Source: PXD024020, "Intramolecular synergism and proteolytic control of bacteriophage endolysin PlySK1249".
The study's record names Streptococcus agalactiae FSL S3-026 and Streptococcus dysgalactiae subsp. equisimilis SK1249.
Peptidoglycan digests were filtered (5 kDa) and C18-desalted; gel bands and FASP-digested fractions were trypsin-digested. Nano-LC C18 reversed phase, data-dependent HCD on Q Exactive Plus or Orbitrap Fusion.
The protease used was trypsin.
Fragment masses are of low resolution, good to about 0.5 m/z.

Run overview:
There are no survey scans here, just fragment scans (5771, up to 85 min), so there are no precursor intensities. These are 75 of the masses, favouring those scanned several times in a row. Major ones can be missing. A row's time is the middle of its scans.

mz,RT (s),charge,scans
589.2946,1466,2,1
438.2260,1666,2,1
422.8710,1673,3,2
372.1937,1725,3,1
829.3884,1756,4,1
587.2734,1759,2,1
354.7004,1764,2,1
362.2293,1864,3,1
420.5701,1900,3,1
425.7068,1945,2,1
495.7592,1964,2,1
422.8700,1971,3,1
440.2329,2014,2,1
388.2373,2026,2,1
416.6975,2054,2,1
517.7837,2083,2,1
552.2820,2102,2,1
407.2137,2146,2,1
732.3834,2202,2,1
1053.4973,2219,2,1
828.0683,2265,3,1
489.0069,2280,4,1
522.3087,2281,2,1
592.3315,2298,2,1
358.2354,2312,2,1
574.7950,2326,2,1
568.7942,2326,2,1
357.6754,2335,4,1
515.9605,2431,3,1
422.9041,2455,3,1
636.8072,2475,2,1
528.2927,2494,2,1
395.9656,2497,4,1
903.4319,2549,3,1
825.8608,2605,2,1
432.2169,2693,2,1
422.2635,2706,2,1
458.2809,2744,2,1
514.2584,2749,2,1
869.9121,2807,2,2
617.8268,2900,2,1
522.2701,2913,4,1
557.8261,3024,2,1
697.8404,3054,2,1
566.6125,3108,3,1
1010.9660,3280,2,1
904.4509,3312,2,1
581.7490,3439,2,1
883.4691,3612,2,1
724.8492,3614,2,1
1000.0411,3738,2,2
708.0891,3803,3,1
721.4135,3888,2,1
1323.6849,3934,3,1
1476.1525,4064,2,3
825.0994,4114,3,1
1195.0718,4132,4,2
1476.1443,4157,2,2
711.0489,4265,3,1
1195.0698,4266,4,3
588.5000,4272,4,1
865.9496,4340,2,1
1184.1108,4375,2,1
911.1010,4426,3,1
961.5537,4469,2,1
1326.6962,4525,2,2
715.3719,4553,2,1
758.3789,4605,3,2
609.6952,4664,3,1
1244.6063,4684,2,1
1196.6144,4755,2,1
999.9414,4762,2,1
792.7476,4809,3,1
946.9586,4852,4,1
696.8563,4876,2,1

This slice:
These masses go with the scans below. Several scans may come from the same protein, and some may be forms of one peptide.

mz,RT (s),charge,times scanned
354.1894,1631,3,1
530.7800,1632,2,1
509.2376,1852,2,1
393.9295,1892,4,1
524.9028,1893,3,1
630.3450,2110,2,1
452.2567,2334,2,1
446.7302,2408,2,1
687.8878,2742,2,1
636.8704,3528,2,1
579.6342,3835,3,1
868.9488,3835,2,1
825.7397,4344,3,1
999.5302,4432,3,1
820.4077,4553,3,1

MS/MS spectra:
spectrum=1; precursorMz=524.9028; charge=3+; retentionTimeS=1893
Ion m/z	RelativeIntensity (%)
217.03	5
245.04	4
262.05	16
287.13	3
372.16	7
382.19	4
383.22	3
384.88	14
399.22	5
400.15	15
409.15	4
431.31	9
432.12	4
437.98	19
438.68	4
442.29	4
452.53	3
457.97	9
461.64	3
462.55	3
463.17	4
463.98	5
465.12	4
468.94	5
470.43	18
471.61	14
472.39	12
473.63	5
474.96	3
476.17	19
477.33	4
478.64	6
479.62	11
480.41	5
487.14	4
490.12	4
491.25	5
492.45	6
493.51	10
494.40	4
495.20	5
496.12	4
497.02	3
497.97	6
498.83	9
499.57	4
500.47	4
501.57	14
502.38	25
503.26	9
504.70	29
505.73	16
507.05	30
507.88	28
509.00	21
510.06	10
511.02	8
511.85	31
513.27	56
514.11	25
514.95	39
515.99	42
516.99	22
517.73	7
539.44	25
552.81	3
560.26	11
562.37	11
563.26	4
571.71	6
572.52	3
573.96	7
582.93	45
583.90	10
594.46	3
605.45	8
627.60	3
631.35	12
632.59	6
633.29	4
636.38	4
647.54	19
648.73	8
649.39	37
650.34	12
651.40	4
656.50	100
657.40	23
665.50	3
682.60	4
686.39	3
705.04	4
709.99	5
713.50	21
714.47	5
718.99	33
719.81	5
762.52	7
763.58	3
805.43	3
Rank 1: FNFSHGDHAEQGAR
Estimated probability: 0.99
Lower-ranked matches: n/a
Protein: Pyruvate kinase (gbs0931, Q8E5Q0)
Assignments:
  262.05 b2
  384.88 y7 2+
  409.15 b3
  431.31 y4
  476.17 y13 3+
  507.05 b9 2+
  539.44 y10 2+
  560.26 y5
  582.93 y11 2+
  631.35 y6
  633.29 b5
  656.50 y12 2+
  713.50 y13 2+
  805.43 b7

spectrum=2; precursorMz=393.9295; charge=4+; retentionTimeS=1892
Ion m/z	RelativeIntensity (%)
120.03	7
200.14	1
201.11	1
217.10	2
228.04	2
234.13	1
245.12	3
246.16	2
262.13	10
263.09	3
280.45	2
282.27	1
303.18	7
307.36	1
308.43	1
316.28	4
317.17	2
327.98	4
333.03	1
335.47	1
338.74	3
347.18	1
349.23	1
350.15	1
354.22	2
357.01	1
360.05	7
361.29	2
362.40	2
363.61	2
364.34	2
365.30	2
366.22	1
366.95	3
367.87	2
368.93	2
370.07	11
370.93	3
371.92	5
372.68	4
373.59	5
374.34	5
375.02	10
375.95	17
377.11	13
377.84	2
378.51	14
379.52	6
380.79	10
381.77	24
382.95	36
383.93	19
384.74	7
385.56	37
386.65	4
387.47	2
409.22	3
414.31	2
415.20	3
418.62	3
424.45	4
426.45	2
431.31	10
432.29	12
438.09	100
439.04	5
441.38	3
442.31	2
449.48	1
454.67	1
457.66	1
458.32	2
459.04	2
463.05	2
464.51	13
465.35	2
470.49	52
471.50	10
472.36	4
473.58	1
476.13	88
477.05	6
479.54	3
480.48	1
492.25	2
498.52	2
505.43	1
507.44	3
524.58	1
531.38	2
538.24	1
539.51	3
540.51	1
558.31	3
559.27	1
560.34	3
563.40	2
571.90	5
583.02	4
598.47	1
The same neutral mass as scan 1, in a different charge state and at about the same time. Recurring here: scan 1's b2, b3, y4, y5 and y13 3+.
Rank 1: FNFSHGDHAEQGAR
Estimated probability: 0.99
Lower-ranked matches: n/a
Protein: Pyruvate kinase (gbs0931, Q8E5Q0)
Assignments:
  262.13 b2
  303.18 y3
  381.77 b10 3+
  409.22 b3
  431.31 y4
  438.09 y12 3+
  470.49 y9 2+
  476.13 y13 3+
  560.34 y5

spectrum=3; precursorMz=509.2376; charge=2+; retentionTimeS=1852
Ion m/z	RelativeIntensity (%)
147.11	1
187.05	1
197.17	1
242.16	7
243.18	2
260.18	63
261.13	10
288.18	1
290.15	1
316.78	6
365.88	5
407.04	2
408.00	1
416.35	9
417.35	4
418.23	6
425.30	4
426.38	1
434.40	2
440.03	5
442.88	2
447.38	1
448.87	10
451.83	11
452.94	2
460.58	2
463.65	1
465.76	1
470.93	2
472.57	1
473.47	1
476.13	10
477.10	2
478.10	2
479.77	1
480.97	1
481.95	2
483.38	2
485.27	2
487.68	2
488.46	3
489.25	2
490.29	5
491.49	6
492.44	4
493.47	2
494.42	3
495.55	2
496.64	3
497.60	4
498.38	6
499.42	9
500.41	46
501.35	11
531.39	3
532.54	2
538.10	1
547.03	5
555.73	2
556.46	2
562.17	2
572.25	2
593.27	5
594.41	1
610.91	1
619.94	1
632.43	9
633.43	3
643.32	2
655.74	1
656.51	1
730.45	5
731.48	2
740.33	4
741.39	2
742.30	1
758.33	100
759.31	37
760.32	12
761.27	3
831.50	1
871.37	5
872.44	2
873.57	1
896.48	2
Rank 1: DATHSMDIK
Estimated probability: 0.99
Lower-ranked matches: n/a
Protein: Pyruvate kinase (gbs0931, Q8E5Q0)
Assignments:
  242.16 y2-H2O
  260.18 y2 or a3
  365.88 y6 2+
  416.35 y7 2+
  425.30 b4
  426.38 b4 iso1
  451.83 y8 2+
  500.41 p-H2O 2+
  593.27 y5
  594.41 y5 iso1
  643.32 b6
  730.45 y6
  731.48 y6 iso1
  740.33 b7-H2O
  741.39 b7-H2O iso1
  758.33 b7
  759.31 b7 iso1
  871.37 b8
  872.44 b8 iso1

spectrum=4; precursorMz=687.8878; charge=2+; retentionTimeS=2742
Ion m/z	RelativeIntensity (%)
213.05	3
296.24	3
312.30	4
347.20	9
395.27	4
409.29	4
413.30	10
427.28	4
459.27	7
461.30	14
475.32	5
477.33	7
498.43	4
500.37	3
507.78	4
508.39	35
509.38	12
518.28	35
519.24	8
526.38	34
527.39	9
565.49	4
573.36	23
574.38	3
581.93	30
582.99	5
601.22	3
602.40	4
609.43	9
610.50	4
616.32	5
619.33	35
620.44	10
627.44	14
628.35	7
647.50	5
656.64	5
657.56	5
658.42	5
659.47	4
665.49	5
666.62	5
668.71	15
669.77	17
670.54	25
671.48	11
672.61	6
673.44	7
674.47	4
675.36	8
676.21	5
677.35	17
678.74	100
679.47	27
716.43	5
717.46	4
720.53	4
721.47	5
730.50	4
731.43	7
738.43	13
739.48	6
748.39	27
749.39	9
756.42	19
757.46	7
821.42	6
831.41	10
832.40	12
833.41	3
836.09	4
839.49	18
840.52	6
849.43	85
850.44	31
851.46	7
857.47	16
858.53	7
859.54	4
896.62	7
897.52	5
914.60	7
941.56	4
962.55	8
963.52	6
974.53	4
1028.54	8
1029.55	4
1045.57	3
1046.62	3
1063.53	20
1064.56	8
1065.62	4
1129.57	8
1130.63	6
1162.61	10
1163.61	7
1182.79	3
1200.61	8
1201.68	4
Rank 1: LVVTITETGNTAR
Estimated probability: 0.99
Lower-ranked matches: n/a
Protein: Pyruvate kinase (gbs0931, Q8E5Q0)
Assignments:
  312.30 b3
  347.20 y3
  395.27 b4-H2O
  413.30 b4
  461.30 y4
  498.43 a5
  500.37 y5-H2O
  508.39 b5-H2O
  509.38 b5-H2O iso1
  518.28 y5
  519.24 y5 iso1
  526.38 b5
  527.39 b5 iso1
  581.93 y11 2+
  602.40 y6-NH3
  609.43 b6-H2O
  610.50 b6-H2O iso1
  619.33 y6
  620.44 y6 iso1
  627.44 b6
  628.35 b6 iso1
  678.74 p-H2O 2+
  731.43 y7-NH3
  738.43 b7-H2O
  739.48 b7-H2O iso1
  748.39 y7
  749.39 y7 iso1
  756.42 b7
  757.46 b7 iso1
  831.41 y8-H2O
  832.40 y8-NH3
  833.41 y8-NH3 iso1
  839.49 b8-H2O
  840.52 b8-H2O iso1
  849.43 y8
  850.44 y8 iso1
  857.47 b8
  858.53 b8 iso1
  896.62 b9-H2O
  897.52 b9-H2O iso1
  914.60 b9
  962.55 y9
  963.52 y9 iso1
  1028.54 b10
  1029.55 b10 iso1
  1045.57 y10-H2O
  1046.62 y10-NH3
  1063.53 y10
  1064.56 y10 iso1
  1129.57 b11
  1130.63 b11 iso1
  1162.61 y11
  1163.61 y11 iso1
  1200.61 b12
  1201.68 b12 iso1

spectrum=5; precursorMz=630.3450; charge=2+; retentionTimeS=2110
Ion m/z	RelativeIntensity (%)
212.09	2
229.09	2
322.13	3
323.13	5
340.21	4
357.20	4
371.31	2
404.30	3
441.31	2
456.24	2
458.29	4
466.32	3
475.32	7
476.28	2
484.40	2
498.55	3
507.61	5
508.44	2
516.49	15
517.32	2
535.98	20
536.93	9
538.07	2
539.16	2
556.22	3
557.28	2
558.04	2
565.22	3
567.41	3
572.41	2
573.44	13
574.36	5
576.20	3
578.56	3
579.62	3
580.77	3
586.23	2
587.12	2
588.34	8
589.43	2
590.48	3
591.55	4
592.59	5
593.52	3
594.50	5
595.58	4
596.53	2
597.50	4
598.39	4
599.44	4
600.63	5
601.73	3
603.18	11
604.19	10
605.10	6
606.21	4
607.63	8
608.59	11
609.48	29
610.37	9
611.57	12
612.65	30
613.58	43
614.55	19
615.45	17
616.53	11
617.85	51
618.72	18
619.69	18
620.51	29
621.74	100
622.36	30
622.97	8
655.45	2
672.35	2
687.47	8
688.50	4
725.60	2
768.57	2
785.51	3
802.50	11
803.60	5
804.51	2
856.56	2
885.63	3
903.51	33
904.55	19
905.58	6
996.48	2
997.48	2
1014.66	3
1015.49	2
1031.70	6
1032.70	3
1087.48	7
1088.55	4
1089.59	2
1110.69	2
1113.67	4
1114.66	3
Rank 1: NNKTDVIASAVK
Estimated probability: 0.90
Lower-ranked matches: n/a
Protein: Pyruvate kinase (gbs0931, Q8E5Q0)
Assignments:
  212.09 b2-NH3
  340.21 b3-NH3
  357.20 b3
  404.30 y4
  441.31 b4-NH3
  475.32 y5
  476.28 y5 iso1
  516.49 y10 2+
  556.22 b5-NH3
  573.44 b5 or y11 2+
  588.34 y6
  589.43 y6 iso1
  621.74 p-H2O 2+
  672.35 b6
  687.47 y7
  688.50 y7 iso1
  802.50 y8
  803.60 y8 iso1
  903.51 y9
  904.55 y9 iso1
  996.48 b10-H2O
  1031.70 y10
  1032.70 y10 iso1
  1113.67 b11
  1114.66 b11 iso1

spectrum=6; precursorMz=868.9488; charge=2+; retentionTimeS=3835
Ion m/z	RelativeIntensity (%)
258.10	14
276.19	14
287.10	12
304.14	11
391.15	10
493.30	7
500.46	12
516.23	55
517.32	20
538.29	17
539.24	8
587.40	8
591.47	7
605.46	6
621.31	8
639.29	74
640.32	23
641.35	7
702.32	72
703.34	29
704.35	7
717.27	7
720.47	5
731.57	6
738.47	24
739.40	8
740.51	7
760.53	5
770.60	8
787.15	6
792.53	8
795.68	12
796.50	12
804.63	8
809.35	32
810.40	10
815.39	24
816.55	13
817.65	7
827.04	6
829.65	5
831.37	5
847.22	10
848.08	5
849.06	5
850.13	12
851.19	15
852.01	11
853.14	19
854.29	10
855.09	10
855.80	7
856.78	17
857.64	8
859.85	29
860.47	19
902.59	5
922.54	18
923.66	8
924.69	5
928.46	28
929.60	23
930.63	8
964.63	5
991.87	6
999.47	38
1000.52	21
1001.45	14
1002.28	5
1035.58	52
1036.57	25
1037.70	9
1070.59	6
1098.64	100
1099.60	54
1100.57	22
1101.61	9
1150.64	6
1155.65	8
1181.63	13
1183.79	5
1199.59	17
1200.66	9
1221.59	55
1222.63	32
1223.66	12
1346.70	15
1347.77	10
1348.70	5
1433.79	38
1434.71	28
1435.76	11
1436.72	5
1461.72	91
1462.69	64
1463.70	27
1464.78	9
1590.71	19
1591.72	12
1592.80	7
Rank 1: FRPDADILAVTFDEK
Estimated probability: 0.99
Lower-ranked matches: n/a
Protein: Pyruvate kinase (gbs0931, Q8E5Q0)
Assignments:
  258.10 y2-H2O
  276.19 a2 or y2
  287.10 b2-NH3
  304.14 b2
  391.15 y3
  500.46 b9 2+
  516.23 b4
  517.32 b4 iso1
  538.29 y4
  539.24 y4 iso1
  587.40 b5
  621.31 y5-H2O
  639.29 y5
  640.32 y5 iso1
  702.32 b6
  703.34 b6 iso1
  717.27 y13 2+
  720.47 y6-H2O
  738.47 y6
  739.40 y6 iso1
  809.35 y7
  810.40 y7 iso1
  815.39 b7
  816.55 b7 iso1
  859.85 p-H2O 2+
  922.54 y8
  923.66 y8 iso1
  928.46 b8
  999.47 b9
  1000.52 b9 iso1
  1035.58 y9
  1036.57 y9 iso1
  1070.59 a10
  1098.64 b10
  1099.60 b10 iso1
  1150.64 y10
  1181.63 b11-H2O
  1199.59 b11
  1200.66 b11 iso1
  1221.59 y11
  1222.63 y11 iso1
  1346.70 b12
  1347.77 b12 iso1
  1433.79 y13
  1434.71 y13 iso1
  1461.72 b13
  1462.69 b13 iso1
  1590.71 b14
  1591.72 b14 iso1

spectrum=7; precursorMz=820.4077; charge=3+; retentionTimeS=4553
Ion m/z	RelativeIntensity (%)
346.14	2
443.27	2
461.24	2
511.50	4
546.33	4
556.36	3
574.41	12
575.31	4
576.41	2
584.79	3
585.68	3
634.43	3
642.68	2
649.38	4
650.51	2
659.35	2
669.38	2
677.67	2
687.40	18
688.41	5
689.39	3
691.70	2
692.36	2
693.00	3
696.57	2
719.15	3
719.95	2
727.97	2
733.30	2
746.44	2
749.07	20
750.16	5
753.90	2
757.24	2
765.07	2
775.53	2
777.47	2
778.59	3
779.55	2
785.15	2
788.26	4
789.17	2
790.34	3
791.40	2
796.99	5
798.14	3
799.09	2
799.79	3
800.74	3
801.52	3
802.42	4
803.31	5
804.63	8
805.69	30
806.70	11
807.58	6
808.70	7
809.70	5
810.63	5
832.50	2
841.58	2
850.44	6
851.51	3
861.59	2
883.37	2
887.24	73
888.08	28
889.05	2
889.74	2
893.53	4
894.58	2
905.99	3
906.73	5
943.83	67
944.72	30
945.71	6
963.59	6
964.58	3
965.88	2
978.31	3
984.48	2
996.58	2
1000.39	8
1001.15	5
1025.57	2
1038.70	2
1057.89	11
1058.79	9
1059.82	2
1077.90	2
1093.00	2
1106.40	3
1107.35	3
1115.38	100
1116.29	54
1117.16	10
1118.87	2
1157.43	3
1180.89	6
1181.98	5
Rank 1: VMDDILYLNDVFKDEPYIEK
Estimated probability: 0.99
Lower-ranked matches: n/a
Protein: Signal peptidase I (spsB_2, X5KGF0)
Assignments:
  346.14 b3
  443.27 b4-H2O
  461.24 b4
  574.41 b5
  575.31 b5 iso1
  634.43 y10 2+
  649.38 y5
  650.51 y5 iso1
  687.40 b6
  688.41 b6 iso1
  749.07 y12 2+
  778.59 y6
  805.69 y13 2+
  850.44 b7
  851.51 b7 iso1
  887.24 y14 2+
  893.53 y7
  894.58 y7 iso1
  943.83 y15 2+
  963.59 b8
  964.58 b8 iso1
  1000.39 y16 2+
  1057.89 y17 2+
  1115.38 y18 2+

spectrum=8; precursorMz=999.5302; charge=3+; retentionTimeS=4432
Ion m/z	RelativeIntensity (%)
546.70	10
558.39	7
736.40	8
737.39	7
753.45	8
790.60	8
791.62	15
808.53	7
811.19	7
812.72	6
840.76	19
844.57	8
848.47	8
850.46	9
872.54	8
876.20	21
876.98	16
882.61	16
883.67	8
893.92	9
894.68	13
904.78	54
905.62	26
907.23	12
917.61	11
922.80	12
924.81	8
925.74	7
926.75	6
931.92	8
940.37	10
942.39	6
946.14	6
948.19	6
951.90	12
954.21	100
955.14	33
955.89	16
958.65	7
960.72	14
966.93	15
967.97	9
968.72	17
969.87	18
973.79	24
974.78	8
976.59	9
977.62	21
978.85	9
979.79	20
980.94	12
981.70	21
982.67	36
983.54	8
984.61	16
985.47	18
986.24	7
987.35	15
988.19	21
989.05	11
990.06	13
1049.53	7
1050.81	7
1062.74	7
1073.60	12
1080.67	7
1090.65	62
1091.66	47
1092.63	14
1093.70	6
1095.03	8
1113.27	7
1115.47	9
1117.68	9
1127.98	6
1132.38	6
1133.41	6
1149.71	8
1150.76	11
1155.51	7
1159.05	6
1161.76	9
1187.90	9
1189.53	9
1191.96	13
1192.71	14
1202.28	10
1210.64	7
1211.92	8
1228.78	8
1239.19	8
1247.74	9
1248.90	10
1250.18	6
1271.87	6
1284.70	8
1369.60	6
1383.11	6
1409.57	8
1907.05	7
Rank 1: VALEAGLVESGDNIVIVAGVPVGTGGTNTMR
Estimated probability: 0.90
Lower-ranked matches: n/a
Protein: Pyruvate kinase (gbs0931, Q8E5Q0)
Assignments:
  736.40 y7
  753.45 b8
  840.76 b17 2+
  876.20 b18 2+
  882.61 b9
  883.67 b9 iso1
  894.68 y9
  904.78 b19 2+
  954.21 b20 2+
  976.59 y10-NH3
  1073.60 y11-NH3
  1080.67 b23 2+
  1090.65 y11
  1091.66 y11 iso1
  1150.76 b25-H2O 2+
  1189.53 y12
  1228.78 y25 2+ or y13-H2O
  1907.05 b20

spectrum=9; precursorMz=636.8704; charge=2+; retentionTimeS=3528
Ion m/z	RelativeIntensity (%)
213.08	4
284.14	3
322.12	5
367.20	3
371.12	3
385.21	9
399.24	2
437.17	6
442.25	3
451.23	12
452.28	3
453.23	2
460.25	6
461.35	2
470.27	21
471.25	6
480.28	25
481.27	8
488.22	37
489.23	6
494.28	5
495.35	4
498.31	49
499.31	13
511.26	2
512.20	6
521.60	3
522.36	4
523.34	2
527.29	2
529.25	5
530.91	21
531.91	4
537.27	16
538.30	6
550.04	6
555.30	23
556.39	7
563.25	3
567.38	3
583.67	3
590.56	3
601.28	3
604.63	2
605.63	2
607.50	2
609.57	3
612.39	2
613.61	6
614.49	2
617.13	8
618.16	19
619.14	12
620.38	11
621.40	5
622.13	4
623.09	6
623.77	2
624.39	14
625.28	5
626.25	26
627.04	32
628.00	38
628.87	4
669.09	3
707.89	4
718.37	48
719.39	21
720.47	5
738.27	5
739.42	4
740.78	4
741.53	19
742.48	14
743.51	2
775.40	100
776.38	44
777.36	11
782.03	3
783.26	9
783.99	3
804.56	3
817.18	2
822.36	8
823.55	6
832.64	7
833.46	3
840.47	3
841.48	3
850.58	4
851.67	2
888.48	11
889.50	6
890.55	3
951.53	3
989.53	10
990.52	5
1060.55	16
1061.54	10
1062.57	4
Rank 1: IVATLGPAVEFR
Estimated probability: 0.99
Lower-ranked matches: n/a
Protein: Pyruvate kinase (gbs0931, Q8E5Q0)
Assignments:
  213.08 b2
  284.14 b3
  322.12 y2
  367.20 b4-H2O
  385.21 b4
  451.23 y3
  452.28 y3 iso1
  470.27 a5
  480.28 b5-H2O
  481.27 b5-H2O iso1
  498.31 b5
  499.31 b5 iso1
  530.91 y10 2+
  537.27 b6-H2O
  538.30 b6-H2O iso1
  555.30 b6
  556.39 b6 iso1
  624.39 a7
  628.00 p-H2O 2+
  718.37 y6
  719.39 y6 iso1
  775.40 y7
  776.38 y7 iso1
  804.56 b9-H2O
  822.36 b9
  823.55 b9 iso1
  888.48 y8
  889.50 y8 iso1
  951.53 b10
  989.53 y9
  990.52 y9 iso1
  1060.55 y10
  1061.54 y10 iso1

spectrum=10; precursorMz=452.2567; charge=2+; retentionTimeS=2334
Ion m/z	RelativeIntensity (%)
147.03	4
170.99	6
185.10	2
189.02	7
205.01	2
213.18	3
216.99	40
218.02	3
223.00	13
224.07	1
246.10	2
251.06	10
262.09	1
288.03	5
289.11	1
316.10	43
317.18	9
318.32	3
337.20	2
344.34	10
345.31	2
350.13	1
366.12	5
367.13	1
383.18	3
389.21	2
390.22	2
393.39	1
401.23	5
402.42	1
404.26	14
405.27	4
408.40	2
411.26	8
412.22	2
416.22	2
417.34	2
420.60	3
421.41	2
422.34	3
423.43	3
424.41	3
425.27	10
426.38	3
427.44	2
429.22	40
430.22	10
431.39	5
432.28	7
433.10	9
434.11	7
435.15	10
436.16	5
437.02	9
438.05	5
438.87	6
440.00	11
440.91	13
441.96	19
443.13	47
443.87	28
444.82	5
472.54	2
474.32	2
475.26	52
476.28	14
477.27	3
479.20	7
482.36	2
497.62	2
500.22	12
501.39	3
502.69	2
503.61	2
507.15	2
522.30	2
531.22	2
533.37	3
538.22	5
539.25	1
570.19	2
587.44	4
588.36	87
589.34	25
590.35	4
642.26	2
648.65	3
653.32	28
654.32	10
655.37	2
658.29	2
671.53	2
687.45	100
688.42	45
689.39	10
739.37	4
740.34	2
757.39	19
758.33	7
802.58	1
Relative to scan 5, the neutral mass is about 356.18 Da lighter. Shared peaks include scan 5's y4, y5, y6 and y7. Shifted by that mass: scan 5's b6 to 316.10 (b3 here), b11 to 757.39 (b8 here).
Rank 1: TDVIASAVK
Estimated probability: 0.90
Lower-ranked matches: n/a
Protein: Pyruvate kinase (gbs0931, Q8E5Q0)
Assignments:
  147.03 y1
  189.02 a2
  216.99 b2
  246.10 y2
  316.10 b3
  317.18 y3
  344.34 y7 2+
  401.23 a4
  404.26 y4
  405.27 y4 iso1
  411.26 b4-H2O
  412.22 b4-H2O iso1
  429.22 b4
  430.22 b4 iso1
  443.13 p-H2O 2+
  475.26 y5
  476.28 y5 iso1
  500.22 b5
  501.39 b5 iso1
  588.36 y6
  589.34 y6 iso1
  658.29 b7
  687.45 y7
  688.42 y7 iso1
  739.37 b8-H2O
  740.34 b8-H2O iso1
  757.39 b8
  758.33 b8 iso1

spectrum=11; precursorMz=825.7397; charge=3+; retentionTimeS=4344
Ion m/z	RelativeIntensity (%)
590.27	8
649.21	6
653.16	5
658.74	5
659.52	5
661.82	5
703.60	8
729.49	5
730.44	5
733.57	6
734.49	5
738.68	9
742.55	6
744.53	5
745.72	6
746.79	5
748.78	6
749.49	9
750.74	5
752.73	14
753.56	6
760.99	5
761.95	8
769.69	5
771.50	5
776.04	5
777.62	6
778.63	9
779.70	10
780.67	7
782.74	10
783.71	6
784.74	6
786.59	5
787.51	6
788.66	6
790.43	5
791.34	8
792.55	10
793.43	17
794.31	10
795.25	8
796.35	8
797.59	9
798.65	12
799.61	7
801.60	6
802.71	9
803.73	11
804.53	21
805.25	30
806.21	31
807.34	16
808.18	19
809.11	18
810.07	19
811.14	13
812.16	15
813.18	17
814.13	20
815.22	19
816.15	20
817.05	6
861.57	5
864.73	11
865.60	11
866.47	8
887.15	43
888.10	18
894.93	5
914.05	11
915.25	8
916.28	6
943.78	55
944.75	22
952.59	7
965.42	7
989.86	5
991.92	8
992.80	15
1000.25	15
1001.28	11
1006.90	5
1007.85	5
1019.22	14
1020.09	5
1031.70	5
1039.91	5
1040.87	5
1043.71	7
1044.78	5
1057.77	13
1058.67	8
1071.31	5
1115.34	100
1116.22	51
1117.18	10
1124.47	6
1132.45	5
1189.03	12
Against scan 7, this peptide measures about 16.00 Da heavier. Shared peaks include scan 7's y13 2+, y14 2+, y15 2+, y16 2+, y17 2+ and y18 2+. Shifted by that mass: that scan's b5 to 590.27.
Rank 1: VM[+15.9949]DDILYLNDVFKDEPYIEK
Estimated probability: 0.98
Lower-ranked matches: n/a
Protein: Signal peptidase I (spsB_2, X5KGF0)
Assignments:
  590.27 b5
  805.25 y13 2+
  887.15 y14 2+
  914.05 b15 2+
  943.78 y15 2+
  1000.25 y16 2+
  1057.77 y17 2+
  1115.34 y18 2+

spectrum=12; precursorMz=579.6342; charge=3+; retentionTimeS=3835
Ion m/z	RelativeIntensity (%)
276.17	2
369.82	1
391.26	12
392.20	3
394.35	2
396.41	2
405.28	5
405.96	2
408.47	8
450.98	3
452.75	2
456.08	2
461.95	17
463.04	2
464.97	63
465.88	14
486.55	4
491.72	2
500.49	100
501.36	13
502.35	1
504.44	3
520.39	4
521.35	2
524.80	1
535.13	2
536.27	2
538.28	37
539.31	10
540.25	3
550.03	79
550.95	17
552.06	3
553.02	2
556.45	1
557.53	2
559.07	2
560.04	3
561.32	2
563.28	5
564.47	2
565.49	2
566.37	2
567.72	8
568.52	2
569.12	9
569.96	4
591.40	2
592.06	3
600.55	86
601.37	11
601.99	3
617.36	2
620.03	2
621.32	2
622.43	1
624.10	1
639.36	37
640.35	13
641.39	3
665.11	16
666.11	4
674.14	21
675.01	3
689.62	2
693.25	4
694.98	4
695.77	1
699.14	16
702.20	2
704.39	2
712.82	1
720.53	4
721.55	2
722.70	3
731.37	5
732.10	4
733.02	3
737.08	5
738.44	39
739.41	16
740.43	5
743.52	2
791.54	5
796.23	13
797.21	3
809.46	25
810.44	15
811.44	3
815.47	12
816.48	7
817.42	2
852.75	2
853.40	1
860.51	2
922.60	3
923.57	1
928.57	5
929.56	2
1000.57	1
Same neutral mass as scan 6, at another charge and at about the same time. Shared peaks include scan 6's b8, b9 2+, y3, y4, y5, y6, y7 and y8.
Rank 1: FRPDADILAVTFDEK
Estimated probability: 0.99
Lower-ranked matches: n/a
Protein: Pyruvate kinase (gbs0931, Q8E5Q0)
Assignments:
  276.17 y2
  391.26 y3
  392.20 y3 iso1
  405.28 y7 2+
  461.95 y8 2+
  464.97 b8 2+
  500.49 b9 2+
  538.28 y4
  539.31 y4 iso1
  550.03 b10 2+
  600.55 b11 2+
  621.32 y5-H2O
  639.36 y5
  640.35 y5 iso1
  665.11 b12-H2O 2+
  674.14 b12 2+
  738.44 y6
  739.41 y6 iso1
  796.23 b14 2+
  809.46 y7
  810.44 y7 iso1
  815.47 b7
  816.48 b7 iso1
  922.60 y8
  923.57 y8 iso1
  928.57 b8
  929.56 b8 iso1

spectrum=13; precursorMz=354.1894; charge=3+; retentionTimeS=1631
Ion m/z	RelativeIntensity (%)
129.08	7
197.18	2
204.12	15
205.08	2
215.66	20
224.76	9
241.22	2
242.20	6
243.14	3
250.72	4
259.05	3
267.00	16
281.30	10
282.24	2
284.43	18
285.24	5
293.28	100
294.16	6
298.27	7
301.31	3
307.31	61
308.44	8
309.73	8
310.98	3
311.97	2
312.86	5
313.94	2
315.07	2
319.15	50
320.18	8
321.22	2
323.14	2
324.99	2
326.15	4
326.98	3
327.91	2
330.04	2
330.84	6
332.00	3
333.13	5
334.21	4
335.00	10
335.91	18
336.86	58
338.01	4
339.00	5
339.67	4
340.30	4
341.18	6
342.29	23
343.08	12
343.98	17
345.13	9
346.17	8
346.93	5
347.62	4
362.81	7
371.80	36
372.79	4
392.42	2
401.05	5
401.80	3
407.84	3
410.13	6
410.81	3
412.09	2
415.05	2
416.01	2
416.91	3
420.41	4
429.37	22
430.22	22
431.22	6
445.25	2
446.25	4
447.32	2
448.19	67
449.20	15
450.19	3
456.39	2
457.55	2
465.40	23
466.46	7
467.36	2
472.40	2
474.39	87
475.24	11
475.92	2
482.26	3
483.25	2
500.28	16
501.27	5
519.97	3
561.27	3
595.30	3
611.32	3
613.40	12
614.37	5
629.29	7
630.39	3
Rank 1: ELEKELDGK
Estimated probability: 0.95
Lower-ranked matches: ELEKLEDGK (0.05)
Protein: Lipoprotein (WA04_09625, A0A837KWT9)
Assignments (best match):
  204.12 y2
  281.30 y5 2+
  319.15 y3
  371.80 b6 2+
  429.37 b7 2+
  500.28 b4
  501.27 b4 iso1
  561.27 y5
  629.29 b5
  630.39 b5 iso1

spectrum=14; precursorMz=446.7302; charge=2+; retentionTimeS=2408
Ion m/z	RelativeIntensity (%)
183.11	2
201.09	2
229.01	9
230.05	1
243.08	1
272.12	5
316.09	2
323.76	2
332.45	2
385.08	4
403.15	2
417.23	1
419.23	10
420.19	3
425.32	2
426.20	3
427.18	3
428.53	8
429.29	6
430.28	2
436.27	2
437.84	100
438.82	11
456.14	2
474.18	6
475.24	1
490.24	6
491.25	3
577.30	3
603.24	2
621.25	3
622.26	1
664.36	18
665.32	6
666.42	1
Rank 1: LDSSAFPR
Estimated probability: 0.99
Lower-ranked matches: n/a
Protein: Pyruvate kinase (gbs0931, Q8E5Q0)
Assignments:
  229.01 b2
  272.12 y2
  316.09 b3
  385.08 b4-H2O
  403.15 b4
  419.23 y3
  420.19 y3 iso1
  437.84 p-H2O 2+
  456.14 b5-H2O
  474.18 b5
  475.24 b5 iso1
  490.24 y4
  491.25 y4 iso1
  577.30 y5
  621.25 b6
  622.26 b6 iso1
  664.36 y6
  665.32 y6 iso1

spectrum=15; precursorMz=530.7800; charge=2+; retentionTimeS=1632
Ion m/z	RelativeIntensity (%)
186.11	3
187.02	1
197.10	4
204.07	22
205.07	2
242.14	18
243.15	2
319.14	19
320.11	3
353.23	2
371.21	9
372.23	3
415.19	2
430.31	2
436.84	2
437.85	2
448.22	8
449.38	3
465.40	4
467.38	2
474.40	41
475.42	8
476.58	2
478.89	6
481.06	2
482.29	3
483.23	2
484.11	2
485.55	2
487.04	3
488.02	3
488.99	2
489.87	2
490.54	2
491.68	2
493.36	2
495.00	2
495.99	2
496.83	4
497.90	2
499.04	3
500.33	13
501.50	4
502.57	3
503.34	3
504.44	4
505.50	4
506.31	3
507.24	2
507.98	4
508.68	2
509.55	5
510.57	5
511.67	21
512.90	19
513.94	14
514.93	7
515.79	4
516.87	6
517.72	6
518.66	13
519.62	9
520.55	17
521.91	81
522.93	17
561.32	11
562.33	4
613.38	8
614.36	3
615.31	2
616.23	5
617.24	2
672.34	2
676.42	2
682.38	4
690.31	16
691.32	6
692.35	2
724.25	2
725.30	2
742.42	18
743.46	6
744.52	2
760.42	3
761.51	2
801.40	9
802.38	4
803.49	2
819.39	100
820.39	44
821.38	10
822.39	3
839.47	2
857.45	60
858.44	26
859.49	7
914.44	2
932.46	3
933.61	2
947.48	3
The same neutral mass as scan 13, in a different charge state and at about the same time. Shared peaks include scan 13's b4, y2, y3 and y5.
Rank 1: ELEKELDGK
Estimated probability: 0.70
Lower-ranked matches: ELKEELDGK (0.15); ELEKLEDGK (0.10)
Protein: Lipoprotein (WA04_09625, A0A837KWT9), if the peptide is right
Assignments (best match):
  186.11 y2-H2O
  204.07 y2
  319.14 y3
  482.29 b4-H2O
  500.33 b4
  501.50 b4 iso1
  521.91 p-H2O 2+
  561.32 y5
  562.33 y5 iso1
  672.34 y6-NH3
  742.42 b6
  743.46 b6 iso1
  801.40 y7-NH3
  802.38 y7-NH3 iso1
  857.45 b7
  858.44 b7 iso1
  914.44 b8

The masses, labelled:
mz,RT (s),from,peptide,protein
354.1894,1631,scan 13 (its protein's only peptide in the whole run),ELEKELDGK,Lipoprotein (A0A837KWT9) (rests on one peptide)
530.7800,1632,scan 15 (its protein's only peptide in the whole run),ELEKELDGK (uncertain),"Lipoprotein (A0A837KWT9), if the peptide is right (rests on one peptide)"
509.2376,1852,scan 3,DATHSMDIK,Pyruvate kinase (Q8E5Q0)
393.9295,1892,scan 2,FNFSHGDHAEQGAR,Pyruvate kinase (Q8E5Q0)
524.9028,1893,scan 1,FNFSHGDHAEQGAR,Pyruvate kinase (Q8E5Q0)
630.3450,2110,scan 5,NNKTDVIASAVK,Pyruvate kinase (Q8E5Q0)
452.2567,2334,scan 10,TDVIASAVK,Pyruvate kinase (Q8E5Q0)
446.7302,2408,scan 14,LDSSAFPR,Pyruvate kinase (Q8E5Q0)
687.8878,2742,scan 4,LVVTITETGNTAR,Pyruvate kinase (Q8E5Q0)
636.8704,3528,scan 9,IVATLGPAVEFR,Pyruvate kinase (Q8E5Q0)
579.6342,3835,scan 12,FRPDADILAVTFDEK,Pyruvate kinase (Q8E5Q0)
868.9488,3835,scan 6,FRPDADILAVTFDEK,Pyruvate kinase (Q8E5Q0)
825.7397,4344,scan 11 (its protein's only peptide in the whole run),VM[+15.9949]DDILYLNDVFKDEPYIEK,Signal peptidase I (X5KGF0) (rests on one peptide)
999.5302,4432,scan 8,VALEAGLVESGDNIVIVAGVPVGTGGTNTMR,Pyruvate kinase (Q8E5Q0)
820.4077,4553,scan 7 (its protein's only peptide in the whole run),VMDDILYLNDVFKDEPYIEK,Signal peptidase I (X5KGF0) (rests on one peptide)

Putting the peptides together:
- Scans 1, 2, 3, 4, 5, 6, 8, 9, 10, 12 and 14: 9 peptides of Pyruvate kinase (gbs0931, Q8E5Q0). These scans cover residues 7-18, 55-68, 373-414, 419-433 and 465-495 of its 500 residues.